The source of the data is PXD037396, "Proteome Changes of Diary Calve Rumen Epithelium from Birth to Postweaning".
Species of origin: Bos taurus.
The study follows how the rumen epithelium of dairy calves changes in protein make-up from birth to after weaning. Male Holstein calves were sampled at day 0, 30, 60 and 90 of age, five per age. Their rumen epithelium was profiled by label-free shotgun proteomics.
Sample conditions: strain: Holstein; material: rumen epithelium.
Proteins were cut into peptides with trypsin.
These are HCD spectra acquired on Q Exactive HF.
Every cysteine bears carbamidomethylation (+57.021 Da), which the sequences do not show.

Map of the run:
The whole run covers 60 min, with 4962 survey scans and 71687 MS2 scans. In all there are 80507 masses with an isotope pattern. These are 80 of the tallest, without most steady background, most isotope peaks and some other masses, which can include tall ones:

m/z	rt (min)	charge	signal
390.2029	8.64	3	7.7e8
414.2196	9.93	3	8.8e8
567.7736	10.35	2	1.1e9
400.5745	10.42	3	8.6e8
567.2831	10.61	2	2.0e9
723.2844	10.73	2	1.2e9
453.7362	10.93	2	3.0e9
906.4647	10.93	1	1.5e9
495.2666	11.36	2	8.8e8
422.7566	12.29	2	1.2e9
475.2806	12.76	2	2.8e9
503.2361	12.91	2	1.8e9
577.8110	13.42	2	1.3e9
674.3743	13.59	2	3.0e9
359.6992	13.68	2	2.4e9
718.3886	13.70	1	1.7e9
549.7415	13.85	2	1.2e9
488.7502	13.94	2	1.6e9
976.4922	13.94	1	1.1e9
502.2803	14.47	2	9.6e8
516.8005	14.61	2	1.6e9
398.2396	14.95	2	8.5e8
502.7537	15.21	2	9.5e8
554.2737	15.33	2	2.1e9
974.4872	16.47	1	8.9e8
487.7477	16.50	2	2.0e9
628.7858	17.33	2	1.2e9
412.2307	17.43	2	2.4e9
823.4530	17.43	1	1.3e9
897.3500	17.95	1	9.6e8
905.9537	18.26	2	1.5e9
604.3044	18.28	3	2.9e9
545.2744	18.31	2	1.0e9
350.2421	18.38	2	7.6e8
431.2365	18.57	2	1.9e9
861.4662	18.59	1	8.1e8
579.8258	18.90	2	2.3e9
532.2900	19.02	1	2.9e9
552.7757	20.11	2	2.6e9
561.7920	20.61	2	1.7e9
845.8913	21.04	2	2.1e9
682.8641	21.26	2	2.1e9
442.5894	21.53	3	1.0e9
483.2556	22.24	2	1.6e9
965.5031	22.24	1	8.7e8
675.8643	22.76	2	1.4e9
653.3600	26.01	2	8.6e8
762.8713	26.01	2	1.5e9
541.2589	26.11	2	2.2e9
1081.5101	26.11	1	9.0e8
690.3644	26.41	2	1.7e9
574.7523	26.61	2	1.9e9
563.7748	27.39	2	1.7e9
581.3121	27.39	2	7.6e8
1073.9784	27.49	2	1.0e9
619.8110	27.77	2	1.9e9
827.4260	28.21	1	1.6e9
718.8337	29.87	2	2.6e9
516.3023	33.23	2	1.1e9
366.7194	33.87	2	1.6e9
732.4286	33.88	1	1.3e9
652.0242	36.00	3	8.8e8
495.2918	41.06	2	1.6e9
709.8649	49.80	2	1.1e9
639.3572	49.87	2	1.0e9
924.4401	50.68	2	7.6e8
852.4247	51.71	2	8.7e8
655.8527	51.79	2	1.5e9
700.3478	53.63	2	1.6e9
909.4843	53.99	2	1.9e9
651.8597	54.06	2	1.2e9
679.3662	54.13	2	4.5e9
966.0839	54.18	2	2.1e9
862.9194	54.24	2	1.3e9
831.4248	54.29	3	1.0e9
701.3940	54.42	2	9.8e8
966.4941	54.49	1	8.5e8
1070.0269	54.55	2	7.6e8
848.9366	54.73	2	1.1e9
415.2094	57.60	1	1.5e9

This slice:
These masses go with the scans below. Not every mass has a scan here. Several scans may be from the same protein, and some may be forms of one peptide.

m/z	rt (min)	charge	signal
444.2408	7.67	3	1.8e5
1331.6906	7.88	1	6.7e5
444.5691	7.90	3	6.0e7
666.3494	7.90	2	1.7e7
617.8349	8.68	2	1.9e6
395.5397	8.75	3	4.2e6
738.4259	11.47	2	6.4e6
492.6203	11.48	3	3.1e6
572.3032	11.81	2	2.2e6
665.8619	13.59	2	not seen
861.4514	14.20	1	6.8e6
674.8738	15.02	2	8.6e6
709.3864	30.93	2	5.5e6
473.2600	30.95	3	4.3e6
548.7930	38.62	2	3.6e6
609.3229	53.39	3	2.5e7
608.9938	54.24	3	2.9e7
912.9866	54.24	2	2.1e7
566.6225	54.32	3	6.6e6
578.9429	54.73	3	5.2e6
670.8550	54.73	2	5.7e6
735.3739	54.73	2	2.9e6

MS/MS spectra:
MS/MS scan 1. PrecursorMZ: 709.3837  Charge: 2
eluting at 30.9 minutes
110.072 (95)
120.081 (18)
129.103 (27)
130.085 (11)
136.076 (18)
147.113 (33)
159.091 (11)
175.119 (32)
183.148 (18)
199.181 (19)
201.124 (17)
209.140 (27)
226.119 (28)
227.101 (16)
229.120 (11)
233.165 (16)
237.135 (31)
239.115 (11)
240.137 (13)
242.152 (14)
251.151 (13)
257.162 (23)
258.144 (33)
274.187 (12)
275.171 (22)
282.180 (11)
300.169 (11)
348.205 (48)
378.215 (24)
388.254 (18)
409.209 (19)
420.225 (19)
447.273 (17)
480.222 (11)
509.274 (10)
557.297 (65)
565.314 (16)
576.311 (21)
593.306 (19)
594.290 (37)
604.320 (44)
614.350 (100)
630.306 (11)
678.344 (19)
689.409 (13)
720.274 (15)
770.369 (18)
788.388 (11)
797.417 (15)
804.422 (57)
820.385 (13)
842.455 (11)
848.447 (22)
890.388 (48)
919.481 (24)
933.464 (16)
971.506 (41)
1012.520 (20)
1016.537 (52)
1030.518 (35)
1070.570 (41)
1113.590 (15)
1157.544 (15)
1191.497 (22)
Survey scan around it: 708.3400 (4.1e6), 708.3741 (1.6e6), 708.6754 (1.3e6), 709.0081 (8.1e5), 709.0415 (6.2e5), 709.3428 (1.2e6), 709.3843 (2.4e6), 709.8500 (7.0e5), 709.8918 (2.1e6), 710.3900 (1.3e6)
Ranked matches: {"PLHVEIDPEIQK": "99%"}
From: KRT4 protein (KRT4, A4IFP2)
Fragment annotation:
- 147.113: y1 +K
- 275.171: y2 +Q
- 388.254: y3 +I
- 614.350: y5 +PE
- 842.455: y7 +ID
- 971.506: y8 +E
- 1070.570: y9 +V
- 604.320: y10^2 +H
- 348.205: b3 +PLH
- 447.273: b4 +V
- 576.311: b5 +E
- 689.409: b6 +I
- 804.422: b7 +D
- 1030.518: b9 +PE
- 129.103: y1-H2O
- 130.085: y1-NH3
- 257.162: y2-H2O
- 258.144: y2-NH3
- 1012.520: b9-H2O
- 183.148: a2
- 209.140: internal HV-CO
- 227.101: internal PE
- 237.135: internal HV
- 242.152: internal IQ
- 251.151: internal LH
- 110.072: imm(H)

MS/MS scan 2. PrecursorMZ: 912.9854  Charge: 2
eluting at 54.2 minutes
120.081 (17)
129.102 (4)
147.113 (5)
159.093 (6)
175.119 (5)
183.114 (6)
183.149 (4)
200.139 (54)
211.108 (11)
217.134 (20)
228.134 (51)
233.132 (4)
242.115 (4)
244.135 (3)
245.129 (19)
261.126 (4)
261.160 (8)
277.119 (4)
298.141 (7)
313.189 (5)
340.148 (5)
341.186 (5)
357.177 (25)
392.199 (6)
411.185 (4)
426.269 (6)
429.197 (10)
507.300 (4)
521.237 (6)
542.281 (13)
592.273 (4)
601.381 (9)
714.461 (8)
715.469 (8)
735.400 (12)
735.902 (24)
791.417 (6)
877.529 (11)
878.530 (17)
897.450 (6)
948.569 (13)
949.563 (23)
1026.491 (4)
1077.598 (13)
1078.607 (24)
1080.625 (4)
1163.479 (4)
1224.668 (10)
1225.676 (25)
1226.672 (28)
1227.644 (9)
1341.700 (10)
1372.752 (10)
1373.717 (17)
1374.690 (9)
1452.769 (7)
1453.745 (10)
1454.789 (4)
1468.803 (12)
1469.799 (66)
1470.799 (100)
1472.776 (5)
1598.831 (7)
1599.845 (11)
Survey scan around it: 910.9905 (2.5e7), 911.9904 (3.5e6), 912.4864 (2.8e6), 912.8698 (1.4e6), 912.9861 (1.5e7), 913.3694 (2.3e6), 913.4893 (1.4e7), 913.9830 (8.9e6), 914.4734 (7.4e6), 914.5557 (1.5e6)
Ranked matches: {"NLEPFFEAYINALRK": "99%"}
From: KRT4 protein (KRT4, A4IFP2)
Fragment annotation:
- 147.113: y1 +K
- 601.381: y5
- 714.461: y6 +I
- 877.529: y7 +Y
- 948.569: y8 +A
- 1077.598: y9 +E
- 1224.668: y10 +F
- 1468.803: y12 +PF
- 228.134: b2 +NL
- 357.177: b3 +E
- 129.102: y1-H2O
- 211.108: b2-NH3
- 340.148: b3-NH3
- 200.139: a2
- 392.199: internal PFF
- 521.237: internal EPFF
- 592.273: internal PFFEA
- 120.081: imm(F)

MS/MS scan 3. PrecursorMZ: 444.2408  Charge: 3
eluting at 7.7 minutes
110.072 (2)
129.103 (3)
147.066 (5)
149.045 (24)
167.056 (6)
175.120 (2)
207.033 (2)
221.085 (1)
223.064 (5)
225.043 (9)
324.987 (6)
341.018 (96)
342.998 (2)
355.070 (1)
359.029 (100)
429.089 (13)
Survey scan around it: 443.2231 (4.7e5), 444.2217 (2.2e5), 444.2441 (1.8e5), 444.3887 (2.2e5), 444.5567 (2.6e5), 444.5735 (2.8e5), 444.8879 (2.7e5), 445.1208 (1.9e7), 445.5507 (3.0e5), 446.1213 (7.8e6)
Ranked matches: {"KQVDSLANDKGR": "60%"}
From: KRT4 protein (KRT4, A4IFP2), if the peptide is right
Fragment annotation:
- 175.120: y1 +R

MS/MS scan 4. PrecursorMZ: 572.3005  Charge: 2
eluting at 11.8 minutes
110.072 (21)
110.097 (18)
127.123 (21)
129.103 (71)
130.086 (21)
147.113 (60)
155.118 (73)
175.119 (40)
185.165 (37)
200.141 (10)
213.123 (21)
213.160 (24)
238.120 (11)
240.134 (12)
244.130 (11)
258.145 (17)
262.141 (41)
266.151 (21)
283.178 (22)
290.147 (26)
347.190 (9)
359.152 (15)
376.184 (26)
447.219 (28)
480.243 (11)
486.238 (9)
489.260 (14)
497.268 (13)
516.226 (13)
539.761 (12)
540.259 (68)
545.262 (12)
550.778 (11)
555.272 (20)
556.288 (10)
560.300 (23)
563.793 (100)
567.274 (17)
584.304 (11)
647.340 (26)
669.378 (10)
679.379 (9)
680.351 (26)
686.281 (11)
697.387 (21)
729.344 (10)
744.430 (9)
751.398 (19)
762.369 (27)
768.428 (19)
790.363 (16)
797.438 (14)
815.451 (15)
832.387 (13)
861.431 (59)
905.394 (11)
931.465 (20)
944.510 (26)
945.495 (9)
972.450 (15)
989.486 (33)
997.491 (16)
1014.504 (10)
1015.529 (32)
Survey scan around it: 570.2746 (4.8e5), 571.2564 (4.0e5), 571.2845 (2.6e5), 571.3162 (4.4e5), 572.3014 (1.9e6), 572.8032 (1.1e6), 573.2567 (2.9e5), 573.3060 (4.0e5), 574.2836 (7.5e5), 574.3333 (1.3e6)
Ranked matches: {"[+26.0157]-KQVDSLANDK": "90%"}
From: KRT4 protein (KRT4, A4IFP2)
Fragment annotation:
- 147.113: y1 +K
- 262.141: y2 +D
- 376.184: y3 +N
- 447.219: y4 +A
- 560.300: y5 +L
- 647.340: y6 +S
- 762.369: y7 +D
- 861.431: y8 +V
- 989.486: y9 +Q
- 155.118: b1 +[+26.0157]-K
- 283.178: b2 +Q
- 497.268: b4 +VD
- 584.304: b5 +S
- 697.387: b6 +L
- 768.428: b7 +A
- 997.491: b9 +ND
- 129.103: y1-H2O
- 130.086: y1-NH3
- 244.130: y2-H2O
- 359.152: y3-NH3
- 972.450: y9-NH3
- 486.238: y9-H2O^2
- 266.151: b2-NH3
- 480.243: b4-NH3
- 567.274: b5-NH3
- 679.379: b6-H2O
- 680.351: b6-NH3
- 751.398: b7-NH3
- 127.123: a1
- 563.793: precursor-NH3^2

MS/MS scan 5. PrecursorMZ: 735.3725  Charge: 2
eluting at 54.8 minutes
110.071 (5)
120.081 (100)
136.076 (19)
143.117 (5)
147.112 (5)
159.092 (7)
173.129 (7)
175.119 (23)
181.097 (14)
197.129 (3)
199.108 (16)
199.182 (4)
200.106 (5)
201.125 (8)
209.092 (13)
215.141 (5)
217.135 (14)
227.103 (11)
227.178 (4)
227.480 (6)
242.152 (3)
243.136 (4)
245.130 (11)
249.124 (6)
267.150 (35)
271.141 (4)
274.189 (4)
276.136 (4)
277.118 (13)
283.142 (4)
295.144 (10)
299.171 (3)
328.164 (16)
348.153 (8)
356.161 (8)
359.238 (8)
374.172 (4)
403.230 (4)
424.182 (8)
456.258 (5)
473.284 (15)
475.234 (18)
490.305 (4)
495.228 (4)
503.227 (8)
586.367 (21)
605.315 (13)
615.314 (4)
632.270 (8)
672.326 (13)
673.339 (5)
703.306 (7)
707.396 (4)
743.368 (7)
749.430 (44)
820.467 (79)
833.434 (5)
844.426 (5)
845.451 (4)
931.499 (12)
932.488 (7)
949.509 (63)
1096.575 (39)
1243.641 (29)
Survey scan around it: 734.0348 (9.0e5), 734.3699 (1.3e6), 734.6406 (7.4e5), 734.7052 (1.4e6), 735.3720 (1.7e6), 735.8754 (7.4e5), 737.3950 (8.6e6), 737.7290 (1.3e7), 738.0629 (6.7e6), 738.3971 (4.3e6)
Ranked matches: {"EPFFEAYINALR": "99%"}
From: KRT4 protein (KRT4, A4IFP2)
Fragment annotation:
- 175.119: y1 +R
- 359.238: y3 +AL
- 473.284: y4 +N
- 586.367: y5 +I
- 749.430: y6 +Y
- 820.467: y7 +A
- 949.509: y8 +E
- 1096.575: y9 +F
- 1243.641: y10 +F
- 227.103: b2 +EP
- 374.172: b3 +F
- 456.258: y4-NH3
- 931.499: y8-H2O
- 932.488: y8-NH3
- 209.092: b2-H2O
- 356.161: b3-H2O
- 503.227: b4-H2O
- 632.270: b5-H2O
- 703.306: b6-H2O
- 199.108: a2
- 217.135: internal PF-CO
- 245.130: internal PF
- 249.124: internal FE-CO
- 267.150: internal FF-CO
- 277.118: internal FE
- 295.144: internal FF
- 299.171: internal INA
- 348.153: internal FEA
- 120.081: imm(F)
- 136.076: imm(Y)

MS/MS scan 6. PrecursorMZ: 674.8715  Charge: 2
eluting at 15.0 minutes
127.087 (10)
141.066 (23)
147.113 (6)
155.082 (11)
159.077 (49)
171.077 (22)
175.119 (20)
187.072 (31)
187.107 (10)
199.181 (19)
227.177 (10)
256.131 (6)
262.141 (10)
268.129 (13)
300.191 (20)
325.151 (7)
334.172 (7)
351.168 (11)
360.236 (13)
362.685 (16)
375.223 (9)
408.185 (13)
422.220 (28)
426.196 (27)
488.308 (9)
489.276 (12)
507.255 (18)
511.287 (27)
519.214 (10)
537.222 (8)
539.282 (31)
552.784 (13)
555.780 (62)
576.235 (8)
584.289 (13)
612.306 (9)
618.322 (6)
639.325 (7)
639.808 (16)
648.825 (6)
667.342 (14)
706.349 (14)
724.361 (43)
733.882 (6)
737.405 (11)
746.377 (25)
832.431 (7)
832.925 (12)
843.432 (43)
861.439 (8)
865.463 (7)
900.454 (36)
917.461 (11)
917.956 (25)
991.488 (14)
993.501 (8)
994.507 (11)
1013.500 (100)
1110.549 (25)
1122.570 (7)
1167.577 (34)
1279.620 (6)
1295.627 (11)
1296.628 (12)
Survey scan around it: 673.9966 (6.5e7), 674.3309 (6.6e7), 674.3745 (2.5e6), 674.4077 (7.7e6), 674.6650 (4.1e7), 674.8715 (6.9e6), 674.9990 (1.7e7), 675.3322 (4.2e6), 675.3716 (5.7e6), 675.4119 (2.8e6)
Ranked matches: {"LLQQ[+0.9840]QTTTTSVK": "75%"}
From: KRT4 protein (KRT4, A4IFP2), if the peptide is right
Fragment annotation:
- 147.113: y1 +K
- 737.405: y7
- 865.463: y8 +Q
- 994.507: y9 +Q[+0.9840]
- 1122.570: y10 +Q
- 618.322: y11^2 +L
- 227.177: b2 +LL
- 552.784: y10-H2O^2
- 199.181: a2

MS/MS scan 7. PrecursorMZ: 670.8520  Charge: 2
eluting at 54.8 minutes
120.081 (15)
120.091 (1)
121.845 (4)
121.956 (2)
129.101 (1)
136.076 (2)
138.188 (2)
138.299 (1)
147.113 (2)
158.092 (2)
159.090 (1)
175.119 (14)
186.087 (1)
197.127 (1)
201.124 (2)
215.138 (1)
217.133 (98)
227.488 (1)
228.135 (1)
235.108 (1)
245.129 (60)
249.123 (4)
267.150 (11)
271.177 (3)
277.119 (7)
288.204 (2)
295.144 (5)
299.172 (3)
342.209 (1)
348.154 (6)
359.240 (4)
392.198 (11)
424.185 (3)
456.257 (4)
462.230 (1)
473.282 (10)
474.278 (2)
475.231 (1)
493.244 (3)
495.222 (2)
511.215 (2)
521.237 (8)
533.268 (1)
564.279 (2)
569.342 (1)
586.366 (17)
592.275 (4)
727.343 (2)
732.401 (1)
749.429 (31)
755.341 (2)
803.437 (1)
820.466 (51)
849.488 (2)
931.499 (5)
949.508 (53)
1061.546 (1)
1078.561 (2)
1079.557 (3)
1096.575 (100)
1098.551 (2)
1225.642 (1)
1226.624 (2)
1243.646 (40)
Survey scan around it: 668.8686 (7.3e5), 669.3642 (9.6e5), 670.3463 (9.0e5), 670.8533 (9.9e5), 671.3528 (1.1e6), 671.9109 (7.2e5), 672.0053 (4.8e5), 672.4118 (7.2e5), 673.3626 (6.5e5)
Relative to scan 5, the neutral mass is about 129.04 Da lighter. The two peak together, so the shorter may have broken off the longer in the ion source. Recurring here: scan 5's y3, y4, y5, y6, y7, y8, y9 and y10. Shifted by that mass: scan 5's b3 to 245.129 (b2 here).
Ranked matches: {"PFFEAYINALR": "99%"}
From: KRT4 protein (KRT4, A4IFP2)
Fragment annotation:
- 175.119: y1 +R
- 288.204: y2 +L
- 359.240: y3 +A
- 473.282: y4 +N
- 586.366: y5 +I
- 749.429: y6 +Y
- 820.466: y7 +A
- 949.508: y8 +E
- 1096.575: y9 +F
- 1243.646: y10 +F
- 245.129: b2 +PF
- 392.198: b3 +F
- 521.237: b4 +E
- 592.275: b5 +A
- 755.341: b6 +Y
- 158.092: y1-NH3
- 271.177: y2-NH3
- 342.209: y3-NH3
- 456.257: y4-NH3
- 569.342: y5-NH3
- 732.401: y6-NH3
- 803.437: y7-NH3
- 931.499: y8-H2O
- 1078.561: y9-H2O
- 1079.557: y9-NH3
- 1225.642: y10-H2O
- 1226.624: y10-NH3
- 217.133: a2
- 493.244: a4
- 564.279: a5
- 727.343: a6
- 186.087: internal NA
- 228.135: internal IN
- 235.108: internal AY
- 249.123: internal FE-CO
- 267.150: internal FF-CO
- 277.119: internal FE
- 295.144: internal FF
- 299.172: internal INA
- 348.154: internal FEA
- 424.185: internal FFE
- 495.222: internal FFEA
- 511.215: internal FEAY
- 120.081: imm(F)
- 136.076: imm(Y)

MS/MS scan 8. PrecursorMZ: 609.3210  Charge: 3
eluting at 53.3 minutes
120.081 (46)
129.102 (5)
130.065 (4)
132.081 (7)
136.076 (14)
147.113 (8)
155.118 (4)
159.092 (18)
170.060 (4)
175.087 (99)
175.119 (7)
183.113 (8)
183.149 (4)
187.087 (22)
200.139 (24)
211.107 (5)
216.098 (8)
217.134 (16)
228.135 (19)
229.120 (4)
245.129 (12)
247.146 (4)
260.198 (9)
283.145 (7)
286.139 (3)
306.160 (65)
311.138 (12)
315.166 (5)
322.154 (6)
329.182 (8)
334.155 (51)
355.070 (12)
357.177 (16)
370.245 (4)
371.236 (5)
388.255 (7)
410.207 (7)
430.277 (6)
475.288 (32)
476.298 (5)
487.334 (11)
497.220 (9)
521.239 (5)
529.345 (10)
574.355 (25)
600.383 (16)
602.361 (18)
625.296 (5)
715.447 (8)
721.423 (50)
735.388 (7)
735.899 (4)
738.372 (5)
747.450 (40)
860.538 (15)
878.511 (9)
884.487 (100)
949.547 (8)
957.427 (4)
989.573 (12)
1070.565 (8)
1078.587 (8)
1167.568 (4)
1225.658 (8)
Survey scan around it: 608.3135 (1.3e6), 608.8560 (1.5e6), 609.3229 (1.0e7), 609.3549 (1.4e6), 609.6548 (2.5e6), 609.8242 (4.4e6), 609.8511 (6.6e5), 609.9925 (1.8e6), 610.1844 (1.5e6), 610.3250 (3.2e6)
Against scan 2, the neutral mass is about 0.98 Da heavier. The peaks in common include scan 2's b2, b3 and y1. Moved by the same mass: that scan's y5 to 602.361, y6 to 715.447, y7 to 878.511, y8 to 949.547, y9 to 1078.587.
Ranked matches: {"NLEPFFEAYIN[+0.9840]ALRK": "99%"}
From: KRT4 protein (KRT4, A4IFP2)
Fragment annotation:
- 147.113: y1 +K
- 487.334: y4 +ALR
- 602.361: y5 +N[+0.9840]
- 715.447: y6 +I
- 878.511: y7 +Y
- 949.547: y8 +A
- 1078.587: y9 +E
- 1225.658: y10 +F
- 735.388: y12^2 +PF
- 228.135: b2 +NL
- 357.177: b3 +E
- 129.102: y1-H2O
- 211.107: b2-NH3
- 200.139: a2
- 329.182: a3
- 521.239: internal EPFF
- 120.081: imm(F)
- 136.076: imm(Y)

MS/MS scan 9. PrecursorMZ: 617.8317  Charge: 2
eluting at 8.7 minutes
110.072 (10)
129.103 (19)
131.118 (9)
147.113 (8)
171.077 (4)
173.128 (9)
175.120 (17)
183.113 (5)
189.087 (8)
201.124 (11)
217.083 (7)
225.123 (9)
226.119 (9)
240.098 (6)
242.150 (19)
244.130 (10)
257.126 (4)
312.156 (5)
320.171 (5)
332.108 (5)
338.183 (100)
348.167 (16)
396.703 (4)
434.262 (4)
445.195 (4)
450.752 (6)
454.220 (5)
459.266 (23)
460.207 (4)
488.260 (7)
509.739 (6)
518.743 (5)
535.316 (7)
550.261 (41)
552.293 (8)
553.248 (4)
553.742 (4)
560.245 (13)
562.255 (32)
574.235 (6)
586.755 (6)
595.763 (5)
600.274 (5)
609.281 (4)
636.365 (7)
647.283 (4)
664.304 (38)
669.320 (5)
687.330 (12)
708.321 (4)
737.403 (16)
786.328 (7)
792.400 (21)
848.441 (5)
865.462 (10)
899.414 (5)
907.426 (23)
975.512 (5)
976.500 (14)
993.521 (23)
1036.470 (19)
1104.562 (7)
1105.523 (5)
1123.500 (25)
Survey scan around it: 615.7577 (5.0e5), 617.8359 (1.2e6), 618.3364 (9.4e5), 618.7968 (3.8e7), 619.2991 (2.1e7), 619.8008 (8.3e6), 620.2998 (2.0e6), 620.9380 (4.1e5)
Ranked matches: {"LQQQTTTTSVK": "99%"}
From: KRT4 protein (KRT4, A4IFP2)
Fragment annotation:
- 147.113: y1 +K
- 434.262: y4 +TSV
- 535.316: y5 +T
- 636.365: y6 +T
- 737.403: y7 +T
- 865.462: y8 +Q
- 993.521: y9 +Q
- 242.150: b2 +LQ
- 129.103: y1-H2O
- 848.441: y8-NH3
- 975.512: y9-H2O
- 976.500: y9-NH3
- 488.260: y9-H2O^2
- 1104.562: y10-NH3
- 552.293: y10-H2O^2
- 225.123: b2-NH3

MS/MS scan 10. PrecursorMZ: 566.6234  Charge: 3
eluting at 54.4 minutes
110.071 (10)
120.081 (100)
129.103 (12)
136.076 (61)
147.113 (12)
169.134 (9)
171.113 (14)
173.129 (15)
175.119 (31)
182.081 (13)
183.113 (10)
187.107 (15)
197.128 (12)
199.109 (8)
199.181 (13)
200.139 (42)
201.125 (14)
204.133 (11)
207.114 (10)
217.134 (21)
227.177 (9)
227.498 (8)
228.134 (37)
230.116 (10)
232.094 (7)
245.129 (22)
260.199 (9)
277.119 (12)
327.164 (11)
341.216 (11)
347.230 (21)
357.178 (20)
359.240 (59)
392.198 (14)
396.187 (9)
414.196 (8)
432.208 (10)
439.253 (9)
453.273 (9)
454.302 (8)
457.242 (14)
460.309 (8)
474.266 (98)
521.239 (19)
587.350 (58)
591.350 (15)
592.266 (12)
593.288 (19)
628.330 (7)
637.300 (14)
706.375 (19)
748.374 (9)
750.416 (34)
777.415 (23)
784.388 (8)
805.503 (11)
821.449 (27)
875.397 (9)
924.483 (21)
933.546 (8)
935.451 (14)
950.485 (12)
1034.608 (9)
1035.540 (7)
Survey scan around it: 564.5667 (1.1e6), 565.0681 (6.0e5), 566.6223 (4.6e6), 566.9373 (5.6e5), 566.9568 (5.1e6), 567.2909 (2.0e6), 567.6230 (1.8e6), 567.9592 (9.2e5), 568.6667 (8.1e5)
Against scan 8, the neutral mass is about 128.09 Da lighter. Shared peaks include that scan's b2 and b3. Moved by the same mass: that scan's y4 to 359.240 (y3 here), y5 to 474.266 (y4 here), y6 to 587.350 (y5 here), y7 to 750.416 (y6 here), y8 to 821.449 (y7 here).
Ranked matches: {"NLEPFFEAYIN[+0.9840]ALR": "99%"}
From: KRT4 protein (KRT4, A4IFP2)
Fragment annotation:
- 175.119: y1 +R
- 359.240: y3 +AL
- 474.266: y4 +N[+0.9840]
- 587.350: y5 +I
- 750.416: y6 +Y
- 821.449: y7 +A
- 950.485: y8 +E
- 228.134: b2 +NL
- 357.178: b3 +E
- 748.374: b6 +PFF
- 457.242: y4-NH3
- 200.139: a2
- 217.134: internal PF-CO
- 245.129: internal PF
- 277.119: internal FE
- 392.198: internal PFF
- 521.239: internal EPFF
- 120.081: imm(F)
- 136.076: imm(Y)

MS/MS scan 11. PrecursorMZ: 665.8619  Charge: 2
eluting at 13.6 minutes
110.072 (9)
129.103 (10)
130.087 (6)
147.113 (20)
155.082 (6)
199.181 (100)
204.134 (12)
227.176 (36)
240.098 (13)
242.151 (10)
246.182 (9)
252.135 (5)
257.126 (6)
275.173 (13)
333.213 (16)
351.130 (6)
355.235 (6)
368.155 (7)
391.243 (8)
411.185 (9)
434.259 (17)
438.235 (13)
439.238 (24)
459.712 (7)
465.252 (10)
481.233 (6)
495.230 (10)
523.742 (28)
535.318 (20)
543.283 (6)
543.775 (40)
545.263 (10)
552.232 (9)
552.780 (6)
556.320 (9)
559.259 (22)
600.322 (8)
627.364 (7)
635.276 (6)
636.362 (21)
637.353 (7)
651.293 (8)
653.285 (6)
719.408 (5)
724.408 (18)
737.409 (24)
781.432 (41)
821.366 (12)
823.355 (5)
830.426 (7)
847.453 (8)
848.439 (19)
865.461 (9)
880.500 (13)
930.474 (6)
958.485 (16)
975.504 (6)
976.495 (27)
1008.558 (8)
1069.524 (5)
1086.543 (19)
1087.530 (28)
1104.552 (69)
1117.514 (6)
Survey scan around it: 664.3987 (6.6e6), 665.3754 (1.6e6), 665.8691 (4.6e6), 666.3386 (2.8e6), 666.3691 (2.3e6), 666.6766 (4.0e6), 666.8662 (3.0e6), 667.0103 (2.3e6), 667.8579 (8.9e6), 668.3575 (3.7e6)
Compared with scan 9, the neutral mass is about 96.06 Da heavier. Recurring here: that scan's y1, y4, y5, y6, y7 and y8.
Ranked matches: {"LLQQ[-17.0265]QTTTTSVK": "60%", "LLQQQ[-17.0265]TTTTSVK": "15%"}
From: KRT4 protein (KRT4, A4IFP2), if the peptide is right
Fragment annotation, taking the likeliest candidate:
- 147.113: y1 +K
- 246.182: y2 +V
- 333.213: y3 +S
- 434.259: y4 +T
- 535.318: y5 +T
- 636.362: y6 +T
- 737.409: y7 +T
- 865.461: y8 +Q
- 976.495: y9 +Q[-17.0265]
- 1104.552: y10 +Q
- 552.780: y10^2
- 227.176: b2 +LL
- 355.235: b3 +Q
- 129.103: y1-H2O
- 130.087: y1-NH3
- 847.453: y8-H2O
- 848.439: y8-NH3
- 958.485: y9-H2O
- 1086.543: y10-H2O
- 1087.530: y10-NH3
- 543.775: y10-H2O^2
- 600.322: y11-H2O^2
- 199.181: a2
- 240.098: internal QQ[-17.0265]
- 242.151: internal LQ
- 368.155: internal QQ[-17.0265]Q

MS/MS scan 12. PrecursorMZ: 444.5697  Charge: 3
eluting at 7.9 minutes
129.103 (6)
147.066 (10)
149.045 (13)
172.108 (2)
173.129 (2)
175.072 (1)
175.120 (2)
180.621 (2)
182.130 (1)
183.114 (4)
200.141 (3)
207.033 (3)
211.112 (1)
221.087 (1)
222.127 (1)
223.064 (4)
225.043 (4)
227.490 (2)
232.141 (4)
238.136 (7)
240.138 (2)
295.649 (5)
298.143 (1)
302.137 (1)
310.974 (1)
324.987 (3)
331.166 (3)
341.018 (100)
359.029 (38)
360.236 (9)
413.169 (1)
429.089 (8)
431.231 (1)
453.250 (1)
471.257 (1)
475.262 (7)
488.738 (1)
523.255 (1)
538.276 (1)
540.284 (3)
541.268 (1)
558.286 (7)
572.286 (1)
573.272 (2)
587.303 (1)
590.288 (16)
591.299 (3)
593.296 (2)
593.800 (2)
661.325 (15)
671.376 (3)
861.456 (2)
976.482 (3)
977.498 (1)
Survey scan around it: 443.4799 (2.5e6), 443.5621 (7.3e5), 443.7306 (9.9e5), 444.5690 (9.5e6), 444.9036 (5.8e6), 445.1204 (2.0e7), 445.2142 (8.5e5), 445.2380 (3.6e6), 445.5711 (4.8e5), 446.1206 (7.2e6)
Ranked matches: {"KQVDSLAN[+0.9840]DKGR": "99%"}
From: KRT4 protein (KRT4, A4IFP2)
Fragment annotation:
- 175.120: y1 +R
- 232.141: y2 +G
- 360.236: y3 +K
- 180.621: y3^2
- 475.262: y4 +D
- 238.136: y4^2
- 590.288: y5 +N[+0.9840]
- 295.649: y5^2
- 661.325: y6 +A
- 331.166: y6^2
- 861.456: y8 +SL
- 431.231: y8^2
- 976.482: y9 +D
- 488.738: y9^2
- 538.276: y10^2 +V
- 471.257: b4
- 558.286: b5 +S
- 671.376: b6 +L
- 172.108: y3-NH3^2
- 572.286: y5-H2O
- 573.272: y5-NH3
- 593.296: y11-H2O^2
- 593.800: y11-NH3^2
- 240.138: b2-NH3
- 453.250: b4-H2O
- 540.284: b5-H2O
- 541.268: b5-NH3
- 302.137: internal VDS

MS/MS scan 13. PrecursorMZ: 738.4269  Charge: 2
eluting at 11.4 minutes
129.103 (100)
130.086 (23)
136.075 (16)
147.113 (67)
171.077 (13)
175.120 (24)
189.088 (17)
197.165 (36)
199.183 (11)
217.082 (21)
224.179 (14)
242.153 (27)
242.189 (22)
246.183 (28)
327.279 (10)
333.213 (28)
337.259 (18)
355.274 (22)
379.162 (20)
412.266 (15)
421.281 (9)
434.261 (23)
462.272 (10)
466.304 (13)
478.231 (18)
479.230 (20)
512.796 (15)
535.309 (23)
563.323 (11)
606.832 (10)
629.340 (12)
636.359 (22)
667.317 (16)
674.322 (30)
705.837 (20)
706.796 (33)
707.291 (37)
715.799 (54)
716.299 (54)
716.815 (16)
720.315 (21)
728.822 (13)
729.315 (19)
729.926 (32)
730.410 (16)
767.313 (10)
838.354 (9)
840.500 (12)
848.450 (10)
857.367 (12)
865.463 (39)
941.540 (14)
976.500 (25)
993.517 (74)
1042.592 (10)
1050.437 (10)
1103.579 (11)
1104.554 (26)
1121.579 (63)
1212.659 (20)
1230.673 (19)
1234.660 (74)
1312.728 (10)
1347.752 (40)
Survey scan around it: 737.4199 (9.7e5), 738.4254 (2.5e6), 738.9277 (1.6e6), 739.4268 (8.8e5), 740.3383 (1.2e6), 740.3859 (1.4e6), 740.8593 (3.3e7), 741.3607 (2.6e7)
Compared with scan 9, the neutral mass is about 241.19 Da heavier. The peaks in common include that scan's y1, y4, y5, y6, y8 and y9.
Ranked matches: {"KLLQQQTTTTSVK": "99%"}
From: KRT4 protein (KRT4, A4IFP2)
Fragment annotation:
- 147.113: y1 +K
- 246.183: y2 +V
- 333.213: y3 +S
- 434.261: y4 +T
- 535.309: y5 +T
- 636.359: y6 +T
- 865.463: y8 +QT
- 993.517: y9 +Q
- 1121.579: y10 +Q
- 1234.660: y11 +L
- 1347.752: y12 +L
- 242.189: b2 +KL
- 355.274: b3 +L
- 840.500: b7
- 941.540: b8 +T
- 1042.592: b9 +T
- 1230.673: b11 +TS
- 129.103: y1-H2O
- 130.086: y1-NH3
- 848.450: y8-NH3
- 976.500: y9-NH3
- 1103.579: y10-H2O
- 1104.554: y10-NH3
- 224.179: b2-H2O
- 337.259: b3-H2O
- 466.304: b4-NH3
- 462.272: b8-H2O^2
- 512.796: b9-H2O^2
- 563.323: b10-H2O^2
- 1212.659: b11-H2O
- 606.832: b11-H2O^2
- 1312.728: b12-NH3
- 327.279: a3
- 729.926: precursor-NH3^2
- 171.077: internal TS-H2O
- 189.088: internal TS
- 242.153: internal LQ

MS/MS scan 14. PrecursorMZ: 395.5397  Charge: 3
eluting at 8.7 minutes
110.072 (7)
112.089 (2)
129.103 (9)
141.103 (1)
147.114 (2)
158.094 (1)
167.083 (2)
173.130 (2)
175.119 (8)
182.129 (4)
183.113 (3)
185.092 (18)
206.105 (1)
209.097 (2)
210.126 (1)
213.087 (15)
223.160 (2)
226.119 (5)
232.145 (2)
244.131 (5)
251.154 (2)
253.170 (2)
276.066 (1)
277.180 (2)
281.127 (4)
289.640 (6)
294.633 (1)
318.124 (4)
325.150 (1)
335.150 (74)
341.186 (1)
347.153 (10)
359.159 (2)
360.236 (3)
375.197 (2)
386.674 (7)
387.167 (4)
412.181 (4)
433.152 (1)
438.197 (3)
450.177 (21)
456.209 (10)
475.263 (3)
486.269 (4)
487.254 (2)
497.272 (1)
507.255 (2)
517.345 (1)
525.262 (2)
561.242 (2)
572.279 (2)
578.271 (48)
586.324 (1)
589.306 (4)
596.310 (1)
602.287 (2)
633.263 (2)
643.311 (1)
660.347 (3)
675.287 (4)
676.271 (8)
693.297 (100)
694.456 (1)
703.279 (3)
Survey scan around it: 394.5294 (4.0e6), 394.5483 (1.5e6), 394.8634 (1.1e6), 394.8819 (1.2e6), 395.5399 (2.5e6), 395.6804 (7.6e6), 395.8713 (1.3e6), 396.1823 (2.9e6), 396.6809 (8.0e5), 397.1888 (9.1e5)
Ranked matches: {"QVD[-18.0106]SLANDKGR": "25%", "QVDS[-18.0106]LANDKGR": "15%"}
From: KRT4 protein (KRT4, A4IFP2), if the peptide is right
Fragment annotation, taking the likeliest candidate:
- 175.119: y1 +R
- 360.236: y3 +KG
- 475.263: y4 +D
- 589.306: y5 +N
- 660.347: y6 +A
- 325.150: b3 +QVD[-18.0106]
- 412.181: b4 +S
- 525.262: b5 +L
- 596.310: b6 +A
- 158.094: y1-NH3
- 572.279: y5-NH3
- 643.311: y6-NH3
- 210.126: b2-H2O
- 507.255: b5-H2O
- 497.272: a5
- 112.089: imm(R-NH3)

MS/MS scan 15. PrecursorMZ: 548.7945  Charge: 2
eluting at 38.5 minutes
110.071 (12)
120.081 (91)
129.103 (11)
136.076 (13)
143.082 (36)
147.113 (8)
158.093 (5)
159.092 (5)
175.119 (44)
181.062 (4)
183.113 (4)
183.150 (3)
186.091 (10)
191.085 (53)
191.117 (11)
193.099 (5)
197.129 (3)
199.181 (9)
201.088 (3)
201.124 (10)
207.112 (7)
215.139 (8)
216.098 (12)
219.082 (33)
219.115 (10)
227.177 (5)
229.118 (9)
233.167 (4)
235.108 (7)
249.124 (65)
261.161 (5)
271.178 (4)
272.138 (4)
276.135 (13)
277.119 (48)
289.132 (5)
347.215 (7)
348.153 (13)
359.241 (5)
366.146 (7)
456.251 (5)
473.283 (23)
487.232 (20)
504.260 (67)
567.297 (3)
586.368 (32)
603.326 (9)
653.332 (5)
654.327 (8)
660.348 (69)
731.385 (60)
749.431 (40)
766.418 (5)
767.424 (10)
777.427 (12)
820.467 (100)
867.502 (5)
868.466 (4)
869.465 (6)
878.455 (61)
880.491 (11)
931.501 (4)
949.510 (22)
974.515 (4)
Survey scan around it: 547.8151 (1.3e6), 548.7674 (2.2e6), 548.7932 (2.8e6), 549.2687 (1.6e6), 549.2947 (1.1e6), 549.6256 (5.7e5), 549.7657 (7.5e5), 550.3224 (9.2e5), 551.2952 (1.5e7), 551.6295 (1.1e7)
Relative to scan 7, this peptide measures about 244.12 Da lighter. The peaks in common include scan 7's y1, y3, y4, y5, y6, y7 and y8. Shifted by that mass: that scan's b4 to 277.119 (b2 here), b5 to 348.153 (b3 here).
Ranked matches: {"FEAYINALR": "99%"}
From: KRT4 protein (KRT4, A4IFP2)
Fragment annotation:
- 175.119: y1 +R
- 359.241: y3 +AL
- 473.283: y4 +N
- 586.368: y5 +I
- 749.431: y6 +Y
- 820.467: y7 +A
- 949.510: y8 +E
- 277.119: b2 +FE
- 348.153: b3 +A
- 158.093: y1-NH3
- 271.178: y2-NH3
- 931.501: y8-H2O
- 249.124: a2
- 201.088: internal EA
- 207.112: internal AY-CO
- 235.108: internal AY
- 120.081: imm(F)
- 136.076: imm(Y)

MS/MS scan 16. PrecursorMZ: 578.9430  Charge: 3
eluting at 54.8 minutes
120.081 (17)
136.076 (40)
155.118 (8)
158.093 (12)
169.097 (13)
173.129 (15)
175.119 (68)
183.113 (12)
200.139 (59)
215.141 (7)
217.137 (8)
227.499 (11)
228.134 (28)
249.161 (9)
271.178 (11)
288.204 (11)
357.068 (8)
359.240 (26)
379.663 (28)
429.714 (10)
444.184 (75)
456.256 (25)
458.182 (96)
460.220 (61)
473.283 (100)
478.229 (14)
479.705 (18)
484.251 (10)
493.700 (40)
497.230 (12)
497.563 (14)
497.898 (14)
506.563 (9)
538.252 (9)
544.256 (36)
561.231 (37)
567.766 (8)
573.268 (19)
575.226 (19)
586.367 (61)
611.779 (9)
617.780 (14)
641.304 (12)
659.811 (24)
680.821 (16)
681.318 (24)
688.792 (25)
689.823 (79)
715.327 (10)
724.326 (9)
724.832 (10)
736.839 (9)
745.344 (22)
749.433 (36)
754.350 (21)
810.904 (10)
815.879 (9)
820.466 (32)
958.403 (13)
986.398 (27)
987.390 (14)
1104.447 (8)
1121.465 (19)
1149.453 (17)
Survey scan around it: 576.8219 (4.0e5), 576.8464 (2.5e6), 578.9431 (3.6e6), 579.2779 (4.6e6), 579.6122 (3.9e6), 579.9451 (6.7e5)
Relative to scan 10, the neutral mass is about 36.96 Da heavier. The peaks in common include scan 10's b2, y1 and y3.
Ranked matches: {"NLEPFFEAYINALR and a calcium ion in place of two protons (+37.947 Da), position not fixed by the fragments": "90%"}
From: KRT4 protein (KRT4, A4IFP2)
Fragment annotation:
- 175.119: y1 +R
- 288.204: y2 +L
- 359.240: y3 +A
- 473.283: y4 +N
- 586.367: y5 +I
- 749.433: y6 +Y
- 820.466: y7 +A
- 567.766: y9^2 +FE[+37.9469]
- 641.304: y10^2 +F
- 689.823: y11^2 +P
- 460.220: y11^3
- 754.350: y12^2 +E
- 810.904: y13^2 +L
- 228.134: b2 +NL
- 986.398: b8
- 1149.453: b9 +Y
- 158.093: y1-NH3
- 271.178: y2-NH3
- 456.256: y4-NH3
- 680.821: y11-H2O^2
- 681.318: y11-NH3^2
- 745.344: y12-H2O^2
- 200.139: a2
- 958.403: a8
- 1121.465: a9
- 573.268: precursor-NH3^3
- 120.081: imm(F)
- 136.076: imm(Y)

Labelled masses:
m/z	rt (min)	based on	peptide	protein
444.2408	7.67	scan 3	KQVDSLANDKGR (uncertain)	KRT4, if the peptide is right
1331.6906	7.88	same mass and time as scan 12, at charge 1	KQVDSLAN[+0.9840]DKGR	KRT4
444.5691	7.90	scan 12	KQVDSLAN[+0.9840]DKGR	KRT4
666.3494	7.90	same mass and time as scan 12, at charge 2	KQVDSLAN[+0.9840]DKGR	KRT4
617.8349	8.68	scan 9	LQQQTTTTSVK	KRT4
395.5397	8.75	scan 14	QVD[-18.0106]SLANDKGR (only a guess)	KRT4, if the peptide is right
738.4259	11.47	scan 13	KLLQQQTTTTSVK	KRT4
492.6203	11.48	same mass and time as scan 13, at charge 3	KLLQQQTTTTSVK	KRT4
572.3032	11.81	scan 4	[+26.0157]-KQVDSLANDK	KRT4
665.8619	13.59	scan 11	LLQQ[-17.0265]QTTTTSVK (uncertain)	KRT4, if the peptide is right
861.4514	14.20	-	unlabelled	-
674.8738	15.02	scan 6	LLQQ[+0.9840]QTTTTSVK (uncertain)	KRT4, if the peptide is right
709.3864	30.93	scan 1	PLHVEIDPEIQK	KRT4
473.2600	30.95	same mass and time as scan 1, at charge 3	PLHVEIDPEIQK	KRT4
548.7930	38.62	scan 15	FEAYINALR	KRT4
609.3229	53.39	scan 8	NLEPFFEAYIN[+0.9840]ALRK	KRT4
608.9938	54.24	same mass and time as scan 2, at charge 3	NLEPFFEAYINALRK	KRT4
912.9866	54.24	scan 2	NLEPFFEAYINALRK	KRT4
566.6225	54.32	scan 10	NLEPFFEAYIN[+0.9840]ALR	KRT4
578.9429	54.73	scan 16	NLEPFFEAYINALR, carrying a calcium ion in place of two protons (+37.947 Da) at an undetermined site	KRT4
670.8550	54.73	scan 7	PFFEAYINALR	KRT4
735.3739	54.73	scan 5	EPFFEAYINALR	KRT4

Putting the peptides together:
- Scans 1, 2, 4, 5, 7, 8, 9, 10, 12, 13, 15 and 16: 10 peptides of KRT4 protein (KRT4, A4IFP2). These scans cover residues 131-142 and 180-218 of its 549 residues. Scans 3, 6, 11 and 14 may belong here too.